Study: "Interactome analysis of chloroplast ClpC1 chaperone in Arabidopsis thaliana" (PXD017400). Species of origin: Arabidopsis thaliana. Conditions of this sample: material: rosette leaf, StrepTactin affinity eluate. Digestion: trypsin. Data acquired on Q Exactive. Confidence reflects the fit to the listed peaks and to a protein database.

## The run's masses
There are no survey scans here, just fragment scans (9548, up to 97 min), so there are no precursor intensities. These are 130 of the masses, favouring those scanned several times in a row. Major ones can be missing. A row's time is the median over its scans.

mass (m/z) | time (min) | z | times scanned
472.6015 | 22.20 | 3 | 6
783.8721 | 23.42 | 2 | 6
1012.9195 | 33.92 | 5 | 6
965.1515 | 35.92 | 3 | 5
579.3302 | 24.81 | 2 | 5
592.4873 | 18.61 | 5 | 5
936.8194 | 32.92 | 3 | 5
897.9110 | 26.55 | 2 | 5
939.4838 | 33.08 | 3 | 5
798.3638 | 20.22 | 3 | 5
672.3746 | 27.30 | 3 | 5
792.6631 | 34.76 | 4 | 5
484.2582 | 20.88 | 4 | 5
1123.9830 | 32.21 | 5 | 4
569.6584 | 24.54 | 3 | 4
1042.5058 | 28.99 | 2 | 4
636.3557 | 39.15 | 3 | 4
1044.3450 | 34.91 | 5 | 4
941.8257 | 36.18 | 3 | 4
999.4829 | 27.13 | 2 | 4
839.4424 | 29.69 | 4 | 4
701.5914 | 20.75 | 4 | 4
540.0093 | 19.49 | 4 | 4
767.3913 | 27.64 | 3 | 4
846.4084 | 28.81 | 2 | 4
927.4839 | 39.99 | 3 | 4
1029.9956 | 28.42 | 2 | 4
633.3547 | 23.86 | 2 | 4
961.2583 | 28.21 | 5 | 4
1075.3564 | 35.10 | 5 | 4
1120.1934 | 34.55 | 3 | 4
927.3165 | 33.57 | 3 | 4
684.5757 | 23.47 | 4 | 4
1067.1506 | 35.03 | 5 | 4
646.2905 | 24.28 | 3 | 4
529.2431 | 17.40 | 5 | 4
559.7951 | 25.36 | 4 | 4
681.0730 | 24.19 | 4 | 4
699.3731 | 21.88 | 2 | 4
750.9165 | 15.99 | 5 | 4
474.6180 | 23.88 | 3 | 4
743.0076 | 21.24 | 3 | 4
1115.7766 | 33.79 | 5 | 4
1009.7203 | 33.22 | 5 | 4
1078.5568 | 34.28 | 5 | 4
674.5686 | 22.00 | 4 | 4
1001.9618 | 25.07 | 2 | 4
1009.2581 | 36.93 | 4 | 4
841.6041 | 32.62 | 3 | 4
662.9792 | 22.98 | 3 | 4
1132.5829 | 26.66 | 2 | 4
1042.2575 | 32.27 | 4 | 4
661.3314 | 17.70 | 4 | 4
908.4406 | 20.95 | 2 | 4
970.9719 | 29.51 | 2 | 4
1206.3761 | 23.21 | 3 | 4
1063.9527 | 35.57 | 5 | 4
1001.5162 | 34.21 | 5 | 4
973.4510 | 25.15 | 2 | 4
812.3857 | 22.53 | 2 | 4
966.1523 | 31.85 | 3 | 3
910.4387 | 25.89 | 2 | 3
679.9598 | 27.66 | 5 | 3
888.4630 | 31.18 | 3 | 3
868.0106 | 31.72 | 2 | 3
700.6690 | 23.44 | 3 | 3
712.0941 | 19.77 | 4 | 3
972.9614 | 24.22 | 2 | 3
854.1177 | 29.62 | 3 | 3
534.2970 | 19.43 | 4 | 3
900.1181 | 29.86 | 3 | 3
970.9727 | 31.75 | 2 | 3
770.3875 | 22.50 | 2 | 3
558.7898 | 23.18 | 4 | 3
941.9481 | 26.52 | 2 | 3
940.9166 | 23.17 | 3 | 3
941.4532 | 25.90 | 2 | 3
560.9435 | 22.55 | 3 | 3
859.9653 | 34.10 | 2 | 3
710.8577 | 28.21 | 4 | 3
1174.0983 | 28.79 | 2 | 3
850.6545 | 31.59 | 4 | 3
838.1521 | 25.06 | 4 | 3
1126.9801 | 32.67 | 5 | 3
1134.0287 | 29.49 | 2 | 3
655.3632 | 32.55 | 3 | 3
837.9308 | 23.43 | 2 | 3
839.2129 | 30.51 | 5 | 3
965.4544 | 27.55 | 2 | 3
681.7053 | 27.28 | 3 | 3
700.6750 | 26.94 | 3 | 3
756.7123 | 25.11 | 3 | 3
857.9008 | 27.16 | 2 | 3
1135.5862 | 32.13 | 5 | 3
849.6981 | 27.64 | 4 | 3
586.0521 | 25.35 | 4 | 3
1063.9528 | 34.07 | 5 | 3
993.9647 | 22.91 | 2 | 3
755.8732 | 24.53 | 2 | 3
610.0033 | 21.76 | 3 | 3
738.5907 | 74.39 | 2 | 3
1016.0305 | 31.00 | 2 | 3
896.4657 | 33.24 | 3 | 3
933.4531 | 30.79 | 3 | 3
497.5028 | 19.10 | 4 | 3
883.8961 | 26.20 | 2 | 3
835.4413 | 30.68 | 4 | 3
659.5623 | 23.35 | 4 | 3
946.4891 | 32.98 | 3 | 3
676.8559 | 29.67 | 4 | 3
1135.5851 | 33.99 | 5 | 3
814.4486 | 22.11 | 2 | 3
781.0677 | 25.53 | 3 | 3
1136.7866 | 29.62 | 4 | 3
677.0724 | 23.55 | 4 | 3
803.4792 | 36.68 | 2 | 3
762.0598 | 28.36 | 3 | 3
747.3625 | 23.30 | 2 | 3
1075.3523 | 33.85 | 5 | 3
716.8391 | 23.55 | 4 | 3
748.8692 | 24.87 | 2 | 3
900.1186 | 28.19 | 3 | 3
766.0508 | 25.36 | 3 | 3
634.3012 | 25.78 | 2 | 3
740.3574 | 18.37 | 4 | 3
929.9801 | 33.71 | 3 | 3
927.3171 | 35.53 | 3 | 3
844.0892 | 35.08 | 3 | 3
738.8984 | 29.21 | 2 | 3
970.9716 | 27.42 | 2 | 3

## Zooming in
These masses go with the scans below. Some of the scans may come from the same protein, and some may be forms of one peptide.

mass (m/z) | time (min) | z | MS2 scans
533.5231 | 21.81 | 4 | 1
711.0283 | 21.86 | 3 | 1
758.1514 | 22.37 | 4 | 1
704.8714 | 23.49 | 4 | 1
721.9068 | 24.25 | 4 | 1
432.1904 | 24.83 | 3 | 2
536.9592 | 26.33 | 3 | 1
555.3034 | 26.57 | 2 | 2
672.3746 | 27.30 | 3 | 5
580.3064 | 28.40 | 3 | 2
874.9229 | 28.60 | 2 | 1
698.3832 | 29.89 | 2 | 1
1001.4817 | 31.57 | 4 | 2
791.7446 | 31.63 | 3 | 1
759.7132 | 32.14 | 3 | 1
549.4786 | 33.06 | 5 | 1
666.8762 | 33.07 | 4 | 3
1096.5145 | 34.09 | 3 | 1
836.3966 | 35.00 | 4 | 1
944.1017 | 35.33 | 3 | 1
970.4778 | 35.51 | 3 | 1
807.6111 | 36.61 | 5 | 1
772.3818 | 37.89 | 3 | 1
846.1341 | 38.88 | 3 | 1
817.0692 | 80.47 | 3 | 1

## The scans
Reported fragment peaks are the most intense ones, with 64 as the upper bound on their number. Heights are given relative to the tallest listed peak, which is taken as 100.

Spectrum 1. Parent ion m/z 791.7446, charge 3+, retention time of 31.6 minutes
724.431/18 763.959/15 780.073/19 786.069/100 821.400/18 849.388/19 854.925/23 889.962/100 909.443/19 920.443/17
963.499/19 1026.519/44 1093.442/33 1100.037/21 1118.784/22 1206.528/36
Fragment assignments:
889.962 y(14)++
786.069 prec-NH3+++
1026.519 b(16)++
854.925 b(13)++
1100.037 b(17)++
909.443 y(7)
821.400 b(6)
920.443 b(14)++
ID: QYFRPEFLNRLDEMIVFR [90%]
Source protein: Chaperone protein ClpC1, chloroplastic (CLPC1, Q9FI56) (or a close relative)

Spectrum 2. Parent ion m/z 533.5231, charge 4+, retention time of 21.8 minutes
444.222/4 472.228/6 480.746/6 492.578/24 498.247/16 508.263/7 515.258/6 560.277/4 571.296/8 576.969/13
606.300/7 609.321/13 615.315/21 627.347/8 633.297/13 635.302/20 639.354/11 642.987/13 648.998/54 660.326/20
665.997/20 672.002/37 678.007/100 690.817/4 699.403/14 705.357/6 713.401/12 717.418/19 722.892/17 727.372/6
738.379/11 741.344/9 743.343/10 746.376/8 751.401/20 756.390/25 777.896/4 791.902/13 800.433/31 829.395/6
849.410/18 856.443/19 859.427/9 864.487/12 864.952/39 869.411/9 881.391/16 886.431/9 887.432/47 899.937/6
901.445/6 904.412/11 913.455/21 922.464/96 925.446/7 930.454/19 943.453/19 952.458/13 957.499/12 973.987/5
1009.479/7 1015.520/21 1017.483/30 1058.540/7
Fragment assignments:
678.007 y(17)+++
922.464 y(15)++
648.998 y(16)+++
887.432 y(7)
864.952 y(14)++
800.433 y(13)++
756.390 y(6)
1015.520 y(8)
913.455 y(15)-H2O++
615.315 y(15)+++
856.443 y(14)-NH3++
699.403 y(11)++
576.969 y(14)+++
738.379 y(6)-H2O
869.411 y(7)-H2O
627.347 y(5)
508.263 y(8)++
444.222 y(7)++
ID: VSTDESDRLLKMEETLHK [99%]
Source protein: Chaperone protein ClpC1, chloroplastic (CLPC1, Q9FI56)

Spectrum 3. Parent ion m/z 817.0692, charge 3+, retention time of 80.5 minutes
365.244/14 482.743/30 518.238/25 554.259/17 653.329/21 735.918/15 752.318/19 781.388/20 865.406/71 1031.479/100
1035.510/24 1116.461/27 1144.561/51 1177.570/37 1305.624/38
Fragment assignments:
1031.479 y(8)
865.406 b(7)
1144.561 y(9)
1305.624 b(12)
1177.570 b(11)
482.743 b(8)++
518.238 b(4)-H2O
1035.510 b(9)
653.329 y(5)
781.388 y(6)
752.318 b(6)
ID: RYTDESLVAAAQLSYQYISDR [90%]
Source protein: Chaperone protein ClpC1, chloroplastic (CLPC1, Q9FI56)

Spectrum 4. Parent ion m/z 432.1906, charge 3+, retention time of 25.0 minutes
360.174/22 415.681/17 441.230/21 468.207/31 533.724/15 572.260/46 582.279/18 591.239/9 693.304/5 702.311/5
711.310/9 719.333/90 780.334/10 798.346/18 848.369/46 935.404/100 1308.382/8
Fragment assignments:
935.404 y(7)
719.333 y(5)
572.260 y(4)
848.369 y(6)
468.207 y(7)++
360.174 y(5)++
415.681 y(6)-H2O++
533.724 y(8)++
591.239 y(9)++
702.311 y(5)-NH3
ID: LDMSEFMERH [99%]
Source protein: Chaperone protein ClpC1, chloroplastic (CLPC1, Q9FI56) (or a close relative)

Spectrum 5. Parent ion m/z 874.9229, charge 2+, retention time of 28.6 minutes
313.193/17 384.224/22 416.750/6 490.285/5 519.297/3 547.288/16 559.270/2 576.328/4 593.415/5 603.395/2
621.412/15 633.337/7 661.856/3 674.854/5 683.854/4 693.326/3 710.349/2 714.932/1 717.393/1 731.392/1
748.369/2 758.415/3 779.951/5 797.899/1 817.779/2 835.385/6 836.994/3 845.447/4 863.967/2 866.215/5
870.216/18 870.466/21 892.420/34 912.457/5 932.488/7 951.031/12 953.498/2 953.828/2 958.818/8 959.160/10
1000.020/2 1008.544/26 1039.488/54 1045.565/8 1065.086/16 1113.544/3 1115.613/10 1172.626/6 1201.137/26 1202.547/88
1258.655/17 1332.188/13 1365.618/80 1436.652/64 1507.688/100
Fragment assignments:
1507.688 y(13)
1202.547 y(10)
1365.618 y(11)
1436.652 y(12)
1039.488 y(9)
892.420 y(8)
384.224 b(4)
313.193 b(3)
547.288 b(5)
835.385 y(7)
490.285 y(4)
710.349 b(6)
748.369 y(6)
ID: (cam)-ALAAYYFGSEEAMIR [70%]
Source protein: Chaperone protein ClpC1, chloroplastic (CLPC1, Q9FI56) (or a close relative), if the peptide is right

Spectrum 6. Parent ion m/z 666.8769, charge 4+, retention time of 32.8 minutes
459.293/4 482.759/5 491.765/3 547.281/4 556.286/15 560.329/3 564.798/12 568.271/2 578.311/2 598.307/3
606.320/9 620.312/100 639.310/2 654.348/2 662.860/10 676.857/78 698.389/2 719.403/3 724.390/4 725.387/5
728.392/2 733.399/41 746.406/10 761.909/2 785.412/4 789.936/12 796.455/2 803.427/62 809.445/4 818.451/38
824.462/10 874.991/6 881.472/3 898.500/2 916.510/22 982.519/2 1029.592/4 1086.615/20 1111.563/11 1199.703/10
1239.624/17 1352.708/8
Fragment assignments:
620.312 b(11)++
676.857 b(12)++
803.427 y(9)
733.399 b(13)++
818.451 b(15)++
916.510 y(10)
1086.615 y(12)
1239.624 b(11)
556.286 b(10)++
789.936 b(14)++
1111.563 b(10)
824.462 b(7)
1199.703 y(13)
746.406 y(8)
1352.708 b(12)
874.991 b(16)++
482.759 b(9)-H2O++
725.387 b(6)
785.412 y(9)-H2O
547.281 b(10)-H2O++
459.293 y(5)
1029.592 y(11)
809.445 b(15)-H2O++
724.390 b(13)-H2O++
491.765 b(9)++
881.472 b(8)
796.455 a(7)
898.500 y(10)-H2O
728.392 y(8)-H2O
578.311 b(5)
982.519 b(9)
ID: RLGHNFVGTEQILLGLIGEGTGIAAK [99%]
Source protein: Chaperone protein ClpC1, chloroplastic (CLPC1, Q9FI56) (or a close relative)

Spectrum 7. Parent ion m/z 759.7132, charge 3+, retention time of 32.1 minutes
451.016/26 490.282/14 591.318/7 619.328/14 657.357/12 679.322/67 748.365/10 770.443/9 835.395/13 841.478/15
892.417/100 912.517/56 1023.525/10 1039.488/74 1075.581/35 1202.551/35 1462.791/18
Fragment assignments:
892.417 y(8)
1039.488 y(9)
912.517 b(9)
1202.551 y(10)
1075.581 b(10)
841.478 b(8)
490.282 y(4)
619.328 y(5)
835.395 y(7)
657.357 b(6)
748.365 y(6)
770.443 b(7)
ID: SELAK(cam)ALAAYYFGSEEAMIR [45%] or SE(cam)LAKALAAYYFGSEEAMIR [15%] or (cam)-SELAKALAAYYFGSEEAMIR [10%]
Source protein: Chaperone protein ClpC1, chloroplastic (CLPC1, Q9FI56) (or a close relative), if the peptide is right

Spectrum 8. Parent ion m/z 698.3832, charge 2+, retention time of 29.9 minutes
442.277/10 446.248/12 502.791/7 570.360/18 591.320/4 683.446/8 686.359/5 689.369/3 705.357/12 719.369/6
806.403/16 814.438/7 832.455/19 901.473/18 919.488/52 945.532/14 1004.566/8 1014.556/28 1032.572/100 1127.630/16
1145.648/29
Fragment assignments:
1032.572 b(9)
919.488 b(8)
1145.648 b(10)
1014.556 b(9)-H2O
901.473 b(8)-H2O
806.403 b(7)
705.357 b(6)
ID: TVDFKNTLLIMT [99%]
Source protein: Chaperone protein ClpC1, chloroplastic (CLPC1, Q9FI56) (or a close relative)

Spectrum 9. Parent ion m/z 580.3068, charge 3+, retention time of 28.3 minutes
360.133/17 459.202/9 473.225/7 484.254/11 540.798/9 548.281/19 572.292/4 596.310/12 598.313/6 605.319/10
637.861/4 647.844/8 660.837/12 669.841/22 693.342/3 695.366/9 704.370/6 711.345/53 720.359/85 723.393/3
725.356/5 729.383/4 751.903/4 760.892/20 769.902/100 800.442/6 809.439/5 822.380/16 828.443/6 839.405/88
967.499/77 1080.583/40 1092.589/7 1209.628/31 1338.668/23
Fragment assignments:
769.902 y(12)++
839.405 y(6)
720.359 y(11)++
967.499 y(7)
711.345 y(5)
1080.583 y(8)
1209.628 y(9)
1338.668 b(11)
669.841 b(11)++
760.892 y(12)-H2O++
548.281 y(4)
822.380 y(6)-NH3
660.837 b(11)-H2O++
596.310 b(10)++
484.254 y(7)++
605.319 y(9)++
540.798 y(8)++
473.225 internal-TEEL
693.342 y(5)-H2O
ID: SLVTEELKQYFRPE [99%]
Source protein: Chaperone protein ClpC1, chloroplastic (CLPC1, Q9FI56) (or a close relative)

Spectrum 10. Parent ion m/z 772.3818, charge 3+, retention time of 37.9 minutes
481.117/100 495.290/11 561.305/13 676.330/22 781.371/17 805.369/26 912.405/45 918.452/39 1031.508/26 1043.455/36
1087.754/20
Fragment assignments:
912.405 b(8)
918.452 y(8)
1043.455 b(9)
805.369 y(7)
676.330 y(6)
781.371 b(7)
561.305 y(5)
ID: AHPDVFNMMLQILEDGRLTD [90%]
Source protein: Chaperone protein ClpC1, chloroplastic (CLPC1, Q9FI56) (or a close relative)

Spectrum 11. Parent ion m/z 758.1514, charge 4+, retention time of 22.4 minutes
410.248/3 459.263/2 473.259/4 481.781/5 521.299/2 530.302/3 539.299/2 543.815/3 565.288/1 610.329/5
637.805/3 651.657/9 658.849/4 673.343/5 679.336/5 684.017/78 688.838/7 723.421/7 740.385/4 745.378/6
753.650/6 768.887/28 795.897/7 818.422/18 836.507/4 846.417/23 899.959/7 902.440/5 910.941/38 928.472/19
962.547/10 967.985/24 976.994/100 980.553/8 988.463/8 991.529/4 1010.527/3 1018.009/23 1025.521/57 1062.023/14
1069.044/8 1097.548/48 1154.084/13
Fragment assignments:
976.994 y(18)++
684.017 y(19)+++
1025.521 y(19)++
1097.548 y(21)++
768.887 y(14)++
967.985 y(18)-H2O++
928.472 y(17)++
818.422 y(15)++
1154.084 y(22)++
962.547 b(9)-H2O
651.657 y(18)+++
1069.044 y(20)++
980.553 b(9)
723.421 b(6)
899.959 y(16)++
753.650 prec-H2O++++
481.781 b(9)-H2O++
610.329 b(5)
836.507 b(7)
658.849 y(12)++
740.385 y(13)++
1010.527 prec+++
410.248 b(7)-NH3++
530.302 b(10)-H2O++
543.815 y(10)++
539.299 b(10)++
ID: HTVSK(cam)LIGSPPGYVGYTEGGQLTEAVRR [20%] or (cam)-HTVSKLIGSPPGYVGYTEGGQLTEAVRR [15%]
Source protein: Chaperone protein ClpC1, chloroplastic (CLPC1, Q9FI56) (or a close relative), if the peptide is right

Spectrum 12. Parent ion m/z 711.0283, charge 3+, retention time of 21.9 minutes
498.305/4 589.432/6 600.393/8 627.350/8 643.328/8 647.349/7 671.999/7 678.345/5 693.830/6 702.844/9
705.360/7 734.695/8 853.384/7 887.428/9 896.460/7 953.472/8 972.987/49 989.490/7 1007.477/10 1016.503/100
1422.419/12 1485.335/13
Fragment assignments:
1016.503 y(17)++
972.987 y(16)++
887.428 y(7)
627.350 y(5)
498.305 y(4)
ID: VSTDESDRLLKMEETLHK [90%]
Source protein: Chaperone protein ClpC1, chloroplastic (CLPC1, Q9FI56)

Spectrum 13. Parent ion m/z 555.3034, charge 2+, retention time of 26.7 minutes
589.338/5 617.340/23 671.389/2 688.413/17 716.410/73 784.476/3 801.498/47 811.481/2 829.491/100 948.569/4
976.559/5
Fragment assignments:
829.491 b(7)
716.410 b(6)
801.498 a(7)
617.340 b(5)
688.413 a(6)
976.559 b(8)
948.569 a(8)
811.481 b(7)-H2O
ID: RPYTVVLFD [99%]
Source protein: Chaperone protein ClpC1, chloroplastic (CLPC1, Q9FI56)

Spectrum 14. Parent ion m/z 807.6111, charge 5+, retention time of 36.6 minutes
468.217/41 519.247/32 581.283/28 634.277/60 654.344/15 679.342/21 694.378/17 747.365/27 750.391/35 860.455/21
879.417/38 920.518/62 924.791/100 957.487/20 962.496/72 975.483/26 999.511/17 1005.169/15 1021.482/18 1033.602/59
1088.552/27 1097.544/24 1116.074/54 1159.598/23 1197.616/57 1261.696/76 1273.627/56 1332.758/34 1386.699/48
Fragment assignments:
924.791 y(24)+++
962.496 y(25)+++
634.277 y(6)
1197.616 y(21)++
1116.074 y(20)++
1386.699 y(24)++
879.417 b(8)
750.391 y(14)++
519.247 y(5)
747.365 y(7)
1088.552 y(10)
975.483 y(9)
1159.598 y(11)
860.455 y(8)
1021.482 b(10)
1005.169 y(26)+++
ID: YTDESLVAAAQLSYQYISDRFLPDKAIDLIDEAGSR [90%]
Source protein: Chaperone protein ClpC1, chloroplastic (CLPC1, Q9FI56)

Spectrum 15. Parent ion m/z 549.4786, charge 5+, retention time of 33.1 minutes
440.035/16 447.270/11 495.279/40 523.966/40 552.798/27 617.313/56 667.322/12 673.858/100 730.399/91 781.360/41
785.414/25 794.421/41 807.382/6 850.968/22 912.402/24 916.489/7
Fragment assignments:
673.858 y(12)++
730.399 y(13)++
617.313 y(11)++
781.360 b(7)
794.421 y(14)++
495.279 y(9)++
552.798 y(10)++
785.414 y(14)-H2O++
912.402 b(8)
850.968 y(15)++
667.322 b(6)
447.270 y(4)
916.489 y(16)++
ID: AHPDVFNMMLQILEDGRLTDSKGR [90%]
Source protein: Chaperone protein ClpC1, chloroplastic (CLPC1, Q9FI56) (or a close relative)

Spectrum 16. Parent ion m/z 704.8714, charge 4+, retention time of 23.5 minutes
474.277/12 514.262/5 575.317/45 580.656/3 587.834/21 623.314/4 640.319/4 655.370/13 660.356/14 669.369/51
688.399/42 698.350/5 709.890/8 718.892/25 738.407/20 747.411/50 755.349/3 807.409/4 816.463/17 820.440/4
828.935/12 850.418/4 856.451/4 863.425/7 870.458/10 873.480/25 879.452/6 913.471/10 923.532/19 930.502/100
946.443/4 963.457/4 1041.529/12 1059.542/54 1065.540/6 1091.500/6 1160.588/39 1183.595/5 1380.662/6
Fragment assignments:
930.502 y(9)
1059.542 y(10)
669.369 b(13)++
747.411 b(15)++
575.317 y(5)
688.399 y(6)
1160.588 y(11)
873.480 y(8)
718.892 b(14)++
587.834 b(12)++
738.407 b(15)-H2O++
923.532 b(9)
816.463 y(7)
660.356 b(13)-H2O++
474.277 y(4)
1041.529 y(10)-H2O
828.935 b(16)++
870.458 b(17)-H2O++
913.471 y(9)-NH3
709.890 b(14)-H2O++
1380.662 y(13)
879.452 b(17)++
514.262 internal-PPGYV
820.440 b(16)-NH3++
856.451 y(8)-NH3
850.418 y(16)++
ID: HTVSKLIGSPPGYVGYTEGGQLTEAVR [99%]
Source protein: Chaperone protein ClpC1, chloroplastic (CLPC1, Q9FI56) (or a close relative)

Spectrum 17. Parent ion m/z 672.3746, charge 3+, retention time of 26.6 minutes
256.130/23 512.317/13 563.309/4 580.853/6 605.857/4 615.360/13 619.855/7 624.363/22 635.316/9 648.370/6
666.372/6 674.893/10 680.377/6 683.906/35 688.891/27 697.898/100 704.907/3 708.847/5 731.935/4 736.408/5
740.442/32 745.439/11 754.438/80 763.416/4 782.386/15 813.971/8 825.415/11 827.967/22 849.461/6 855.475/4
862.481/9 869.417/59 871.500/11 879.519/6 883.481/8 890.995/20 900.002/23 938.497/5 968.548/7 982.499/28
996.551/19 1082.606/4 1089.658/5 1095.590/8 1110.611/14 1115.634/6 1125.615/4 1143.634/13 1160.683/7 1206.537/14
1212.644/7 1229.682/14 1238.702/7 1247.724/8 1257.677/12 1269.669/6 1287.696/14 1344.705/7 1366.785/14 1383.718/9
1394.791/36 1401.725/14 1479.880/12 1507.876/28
Fragment assignments:
697.898 b(13)++
754.438 b(14)++
1394.791 b(13)
1507.876 b(14)
688.891 b(13)-H2O++
900.002 b(17)++
256.130 y(3)-H2O
624.363 b(12)++
827.967 b(15)++
890.995 b(17)-H2O++
615.360 b(12)-H2O++
512.317 b(5)
1479.880 a(14)
745.439 b(14)-H2O++
871.500 b(16)++
862.481 b(8)-NH3
1247.724 b(12)
1160.683 b(11)
580.853 b(11)++
666.372 prec-H2O+++
879.519 b(8)
1089.658 b(10)
ID: VGLKNPNRPIASFIFSGPT [99%]
Source protein: Chaperone protein ClpC1, chloroplastic (CLPC1, Q9FI56) (or a close relative)

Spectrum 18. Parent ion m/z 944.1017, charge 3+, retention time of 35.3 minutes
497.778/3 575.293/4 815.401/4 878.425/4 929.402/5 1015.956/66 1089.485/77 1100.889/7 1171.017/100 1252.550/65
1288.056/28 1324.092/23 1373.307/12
Fragment assignments:
1171.017 y(19)++
1089.485 y(18)++
1015.956 y(17)++
1252.550 y(20)++
1288.056 y(21)++
ID: ALAAYYFGSEEAMIRLDMSEFMER [90%]
Source protein: Chaperone protein ClpC1, chloroplastic (CLPC1, Q9FI56) (or a close relative)

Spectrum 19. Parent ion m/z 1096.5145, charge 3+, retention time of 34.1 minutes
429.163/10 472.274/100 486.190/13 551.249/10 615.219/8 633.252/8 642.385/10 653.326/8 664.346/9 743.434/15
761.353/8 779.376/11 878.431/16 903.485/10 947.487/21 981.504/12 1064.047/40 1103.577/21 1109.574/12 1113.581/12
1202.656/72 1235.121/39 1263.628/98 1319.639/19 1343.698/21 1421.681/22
Fragment assignments:
472.274 y(4)
1263.628 y(23)++
1202.656 y(11)
1235.121 y(22)++
1103.577 y(10)
1319.639 y(24)-NH3++
743.434 y(7)
486.190 b(5)-H2O
429.163 b(4)-H2O
642.385 y(6)
615.219 b(6)-H2O
ID: ESETGEEGPM(ox)VTESDIQHIVSSWTGIPVEK [55%]
Source protein: Chaperone protein ClpC1, chloroplastic (CLPC1, Q9FI56), if the peptide is right

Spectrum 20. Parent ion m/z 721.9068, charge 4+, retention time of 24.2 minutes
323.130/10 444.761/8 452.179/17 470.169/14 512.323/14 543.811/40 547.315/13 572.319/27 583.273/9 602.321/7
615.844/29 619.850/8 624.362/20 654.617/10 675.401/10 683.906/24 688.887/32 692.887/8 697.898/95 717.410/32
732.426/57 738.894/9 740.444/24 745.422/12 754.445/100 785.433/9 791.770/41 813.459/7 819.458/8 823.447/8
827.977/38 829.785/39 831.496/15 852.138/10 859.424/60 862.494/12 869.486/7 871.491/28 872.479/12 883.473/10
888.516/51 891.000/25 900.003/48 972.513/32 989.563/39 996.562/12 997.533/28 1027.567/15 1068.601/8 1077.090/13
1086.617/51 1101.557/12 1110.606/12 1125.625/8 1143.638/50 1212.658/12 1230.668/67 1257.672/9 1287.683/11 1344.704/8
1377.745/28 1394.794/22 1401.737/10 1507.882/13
Relative to scan 17, this peptide measures about 869.50 Da heavier. Recurring here: scan 17's b(12)++, b(13), b(13)++, b(14), b(14)++, b(15)++, b(16)++ and b(17)++.
Fragment assignments:
754.445 b(14)++
697.898 b(13)++
1230.668 y(13)
732.426 y(7)
888.516 y(9)
1086.617 y(11)
1143.638 y(12)
900.003 b(17)++
791.770 y(23)+++
543.811 y(11)++
989.563 y(10)
829.785 y(24)+++
827.977 b(15)++
717.410 prec-H2O++++
688.887 b(13)-H2O++
615.844 y(13)++
871.491 b(16)++
1377.745 y(14)
572.319 y(12)++
891.000 b(17)-H2O++
1394.794 b(13)
624.362 b(12)++
831.496 y(8)
1027.567 b(20)++
512.323 b(5)
1507.882 b(14)
547.315 y(5)
1077.090 b(21)++
1212.658 y(13)-H2O
872.479 y(25)+++
862.494 b(8)-NH3
675.401 y(6)
852.138 b(25)+++
654.617 y(25)++++
1125.625 y(12)-H2O
1068.601 y(11)-H2O
444.761 y(9)++
819.458 y(16)++
ID: VGLKNPNRPIASFIFSGPTGVGKSELAK [99%]
Source protein: Chaperone protein ClpC1, chloroplastic (CLPC1, Q9FI56) (or a close relative)

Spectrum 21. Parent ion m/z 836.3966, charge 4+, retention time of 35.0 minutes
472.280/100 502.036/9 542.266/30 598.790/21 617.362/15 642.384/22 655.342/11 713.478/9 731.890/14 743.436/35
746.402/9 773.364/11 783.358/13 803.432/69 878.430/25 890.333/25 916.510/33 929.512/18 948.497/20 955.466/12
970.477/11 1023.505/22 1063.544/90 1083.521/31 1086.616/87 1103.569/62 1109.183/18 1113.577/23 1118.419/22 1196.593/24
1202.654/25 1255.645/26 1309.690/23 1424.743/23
Fragment assignments:
472.280 y(4)
1063.544 y(19)++
1103.569 y(10)
743.436 y(7)
1255.645 y(23)++
1202.654 y(11)
890.333 b(9)
1118.419 b(11)
642.384 y(6)
948.497 y(17)++
929.512 y(8)
ID: AESETGEEGPMVTESDIQHIVSSWTGIPVEK [90%]
Source protein: Chaperone protein ClpC1, chloroplastic (CLPC1, Q9FI56)
Likely interfering peptide: LGHNFVGTEQILLGLIGEGTGIAAK/3 at m/z 836.80, with y(7) 617.362, y(8) 746.402, y(9) 803.432, y(10) 916.510, b(9) 955.466, b(10) 1083.521, y(12) 1086.616, b(12) 1309.690

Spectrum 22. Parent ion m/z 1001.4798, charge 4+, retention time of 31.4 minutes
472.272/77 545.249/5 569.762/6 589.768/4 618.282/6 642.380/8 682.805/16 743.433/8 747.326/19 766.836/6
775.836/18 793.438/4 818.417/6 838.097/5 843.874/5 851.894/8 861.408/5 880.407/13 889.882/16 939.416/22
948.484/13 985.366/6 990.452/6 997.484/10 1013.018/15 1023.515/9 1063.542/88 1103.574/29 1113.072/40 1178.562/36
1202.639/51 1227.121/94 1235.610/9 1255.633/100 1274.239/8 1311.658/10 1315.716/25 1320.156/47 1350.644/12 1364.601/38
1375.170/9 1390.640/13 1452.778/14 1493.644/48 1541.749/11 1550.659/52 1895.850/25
Relative to scan 21, this peptide measures about 660.33 Da heavier. The peaks in common include scan 21's y(4), y(6), y(7), y(10), y(11), y(17)++, y(19)++ and y(23)++. Moved by the same mass: scan 21's b(9) to 1550.659 (b(15) here).
Fragment assignments:
1255.633 y(23)++
1227.121 y(22)++
1063.542 y(19)++
472.272 y(4)
1550.659 b(15)
1202.639 y(11)
1493.644 b(14)
1320.156 y(24)++
1113.072 y(20)++
1364.601 b(13)
1103.574 y(10)
1315.716 y(12)
939.416 b(18)++
747.326 b(14)++
775.836 b(15)++
682.805 b(13)++
889.882 b(17)++
1013.018 y(18)++
1452.778 y(13)
948.484 y(17)++
642.380 y(6)
743.433 y(7)
766.836 b(15)-H2O++
818.417 y(22)+++
618.282 b(12)++
861.408 b(8)
589.768 b(11)++
ID: GKEMSKAESETGEEGPMVTESDIQHIVSSWTGIPVEK [90%]
Source protein: Chaperone protein ClpC1, chloroplastic (CLPC1, Q9FI56)

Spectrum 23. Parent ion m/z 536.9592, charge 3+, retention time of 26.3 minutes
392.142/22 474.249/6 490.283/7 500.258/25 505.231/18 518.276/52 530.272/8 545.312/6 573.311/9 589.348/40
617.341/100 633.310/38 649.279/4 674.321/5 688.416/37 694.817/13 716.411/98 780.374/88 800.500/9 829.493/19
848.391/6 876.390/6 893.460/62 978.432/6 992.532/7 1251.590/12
Compared with scan 13, this peptide measures about 499.26 Da heavier. Shared peaks include that scan's b(5), b(6) and b(7).
Fragment assignments:
617.341 b(5)
716.411 b(6)
780.374 y(6)
893.460 y(7)
518.276 b(4)
589.348 a(5)
633.310 y(5)
688.416 a(6)
500.258 b(4)-H2O
829.493 b(7)
505.231 internal-LFDE
992.532 y(8)
ID: RPYTVVLFDEIEK [90%]
Source protein: Chaperone protein ClpC1, chloroplastic (CLPC1, Q9FI56)

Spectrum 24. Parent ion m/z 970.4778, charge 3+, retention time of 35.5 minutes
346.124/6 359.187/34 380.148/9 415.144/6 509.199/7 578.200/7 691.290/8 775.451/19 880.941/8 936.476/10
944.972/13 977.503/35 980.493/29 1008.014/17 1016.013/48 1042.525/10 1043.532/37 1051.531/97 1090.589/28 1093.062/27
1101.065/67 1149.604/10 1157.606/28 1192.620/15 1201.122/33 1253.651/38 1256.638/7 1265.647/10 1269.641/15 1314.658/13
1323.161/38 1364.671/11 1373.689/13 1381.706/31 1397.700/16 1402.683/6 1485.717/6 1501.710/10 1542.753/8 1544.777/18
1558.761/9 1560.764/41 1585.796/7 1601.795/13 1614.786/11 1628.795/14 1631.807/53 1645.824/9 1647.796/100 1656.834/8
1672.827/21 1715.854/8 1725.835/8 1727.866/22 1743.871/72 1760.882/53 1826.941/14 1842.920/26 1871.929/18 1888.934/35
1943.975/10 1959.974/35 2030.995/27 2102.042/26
Fragment assignments: no ion series assigned
ID: no peptide assigned

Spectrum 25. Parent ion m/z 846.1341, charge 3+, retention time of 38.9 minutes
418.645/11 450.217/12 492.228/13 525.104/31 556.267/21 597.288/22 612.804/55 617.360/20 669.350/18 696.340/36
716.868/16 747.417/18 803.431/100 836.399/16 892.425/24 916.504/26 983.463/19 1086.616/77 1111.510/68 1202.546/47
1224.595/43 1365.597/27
Fragment assignments:
803.431 y(9)
1086.616 y(12)
1111.510 b(10)
612.804 b(11)++
1224.595 b(11)
696.340 b(6)
916.504 y(10)
597.288 b(5)
556.267 b(10)++
617.360 y(7)
983.463 b(9)
669.350 b(12)++
836.399 b(8)-H2O
492.228 b(9)++
450.217 b(4)
ID: (fo)-LGHNFVGTEQILLGLIGEGTGIAAK [40%]
Source protein: Chaperone protein ClpC1, chloroplastic (CLPC1, Q9FI56) (or a close relative), if the peptide is right

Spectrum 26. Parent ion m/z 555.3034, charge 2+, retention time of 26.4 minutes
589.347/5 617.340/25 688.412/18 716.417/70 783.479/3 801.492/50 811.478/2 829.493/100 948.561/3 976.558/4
The same precursor as scan 13 and at about the same time. Recurring here: that scan's b(5), b(6), b(7) and b(8).
Fragment assignments:
829.493 b(7)
716.417 b(6)
801.492 a(7)
617.340 b(5)
688.412 a(6)
589.347 a(5)
976.558 b(8)
948.561 a(8)
811.478 b(7)-H2O
ID: RPYTVVLFD [99%]
Source protein: Chaperone protein ClpC1, chloroplastic (CLPC1, Q9FI56)

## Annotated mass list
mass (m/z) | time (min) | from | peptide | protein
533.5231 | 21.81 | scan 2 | VSTDESDRLLKMEETLHK | CLPC1
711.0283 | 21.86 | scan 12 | VSTDESDRLLKMEETLHK | CLPC1
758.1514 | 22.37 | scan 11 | HTVSK(cam)LIGSPPGYVGYTEGGQLTEAVRR (only a guess) | CLPC1 (or a close relative), if the peptide is right
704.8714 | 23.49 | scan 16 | HTVSKLIGSPPGYVGYTEGGQLTEAVR | CLPC1 (or a close relative)
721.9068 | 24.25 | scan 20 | VGLKNPNRPIASFIFSGPTGVGKSELAK | CLPC1 (or a close relative)
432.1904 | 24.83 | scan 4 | LDMSEFMERH | CLPC1 (or a close relative)
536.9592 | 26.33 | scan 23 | RPYTVVLFDEIEK | CLPC1
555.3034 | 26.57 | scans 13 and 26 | RPYTVVLFD | CLPC1
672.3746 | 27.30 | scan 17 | VGLKNPNRPIASFIFSGPT | CLPC1 (or a close relative)
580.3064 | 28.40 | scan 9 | SLVTEELKQYFRPE | CLPC1 (or a close relative)
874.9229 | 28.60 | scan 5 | (cam)-ALAAYYFGSEEAMIR (uncertain) | CLPC1 (or a close relative), if the peptide is right
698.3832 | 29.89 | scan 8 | TVDFKNTLLIMT | CLPC1 (or a close relative)
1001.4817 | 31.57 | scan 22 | GKEMSKAESETGEEGPMVTESDIQHIVSSWTGIPVEK | CLPC1
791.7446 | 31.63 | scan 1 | QYFRPEFLNRLDEMIVFR | CLPC1 (or a close relative)
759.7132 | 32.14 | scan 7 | SELAK(cam)ALAAYYFGSEEAMIR (only a guess) | CLPC1 (or a close relative), if the peptide is right
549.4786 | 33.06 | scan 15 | AHPDVFNMMLQILEDGRLTDSKGR | CLPC1 (or a close relative)
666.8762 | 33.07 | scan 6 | RLGHNFVGTEQILLGLIGEGTGIAAK | CLPC1 (or a close relative)
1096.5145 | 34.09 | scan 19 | ESETGEEGPM(ox)VTESDIQHIVSSWTGIPVEK (uncertain) | CLPC1, if the peptide is right
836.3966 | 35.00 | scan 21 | AESETGEEGPMVTESDIQHIVSSWTGIPVEK | CLPC1
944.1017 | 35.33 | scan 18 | ALAAYYFGSEEAMIRLDMSEFMER | CLPC1 (or a close relative)
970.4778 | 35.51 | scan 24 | no label | -
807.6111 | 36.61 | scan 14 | YTDESLVAAAQLSYQYISDRFLPDKAIDLIDEAGSR | CLPC1
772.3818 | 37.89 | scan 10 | AHPDVFNMMLQILEDGRLTD | CLPC1 (or a close relative)
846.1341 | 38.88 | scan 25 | (fo)-LGHNFVGTEQILLGLIGEGTGIAAK (only a guess) | CLPC1 (or a close relative), if the peptide is right
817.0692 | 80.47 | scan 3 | RYTDESLVAAAQLSYQYISDR | CLPC1

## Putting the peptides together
- Scans 1, 2, 3, 4, 6, 8, 9, 10, 12, 13, 14, 15, 16, 17, 18, 20, 21, 22, 23 and 26: 18 peptides of Chaperone protein ClpC1, chloroplastic (CLPC1, Q9FI56). These scans cover residues 115-140, 459-495, 554-608, 629-707, 709-757 and 790-815 of its 929 residues. 11 of the peptides could also come from a close relative. Scans 5, 7, 11, 19 and 25 may belong here too.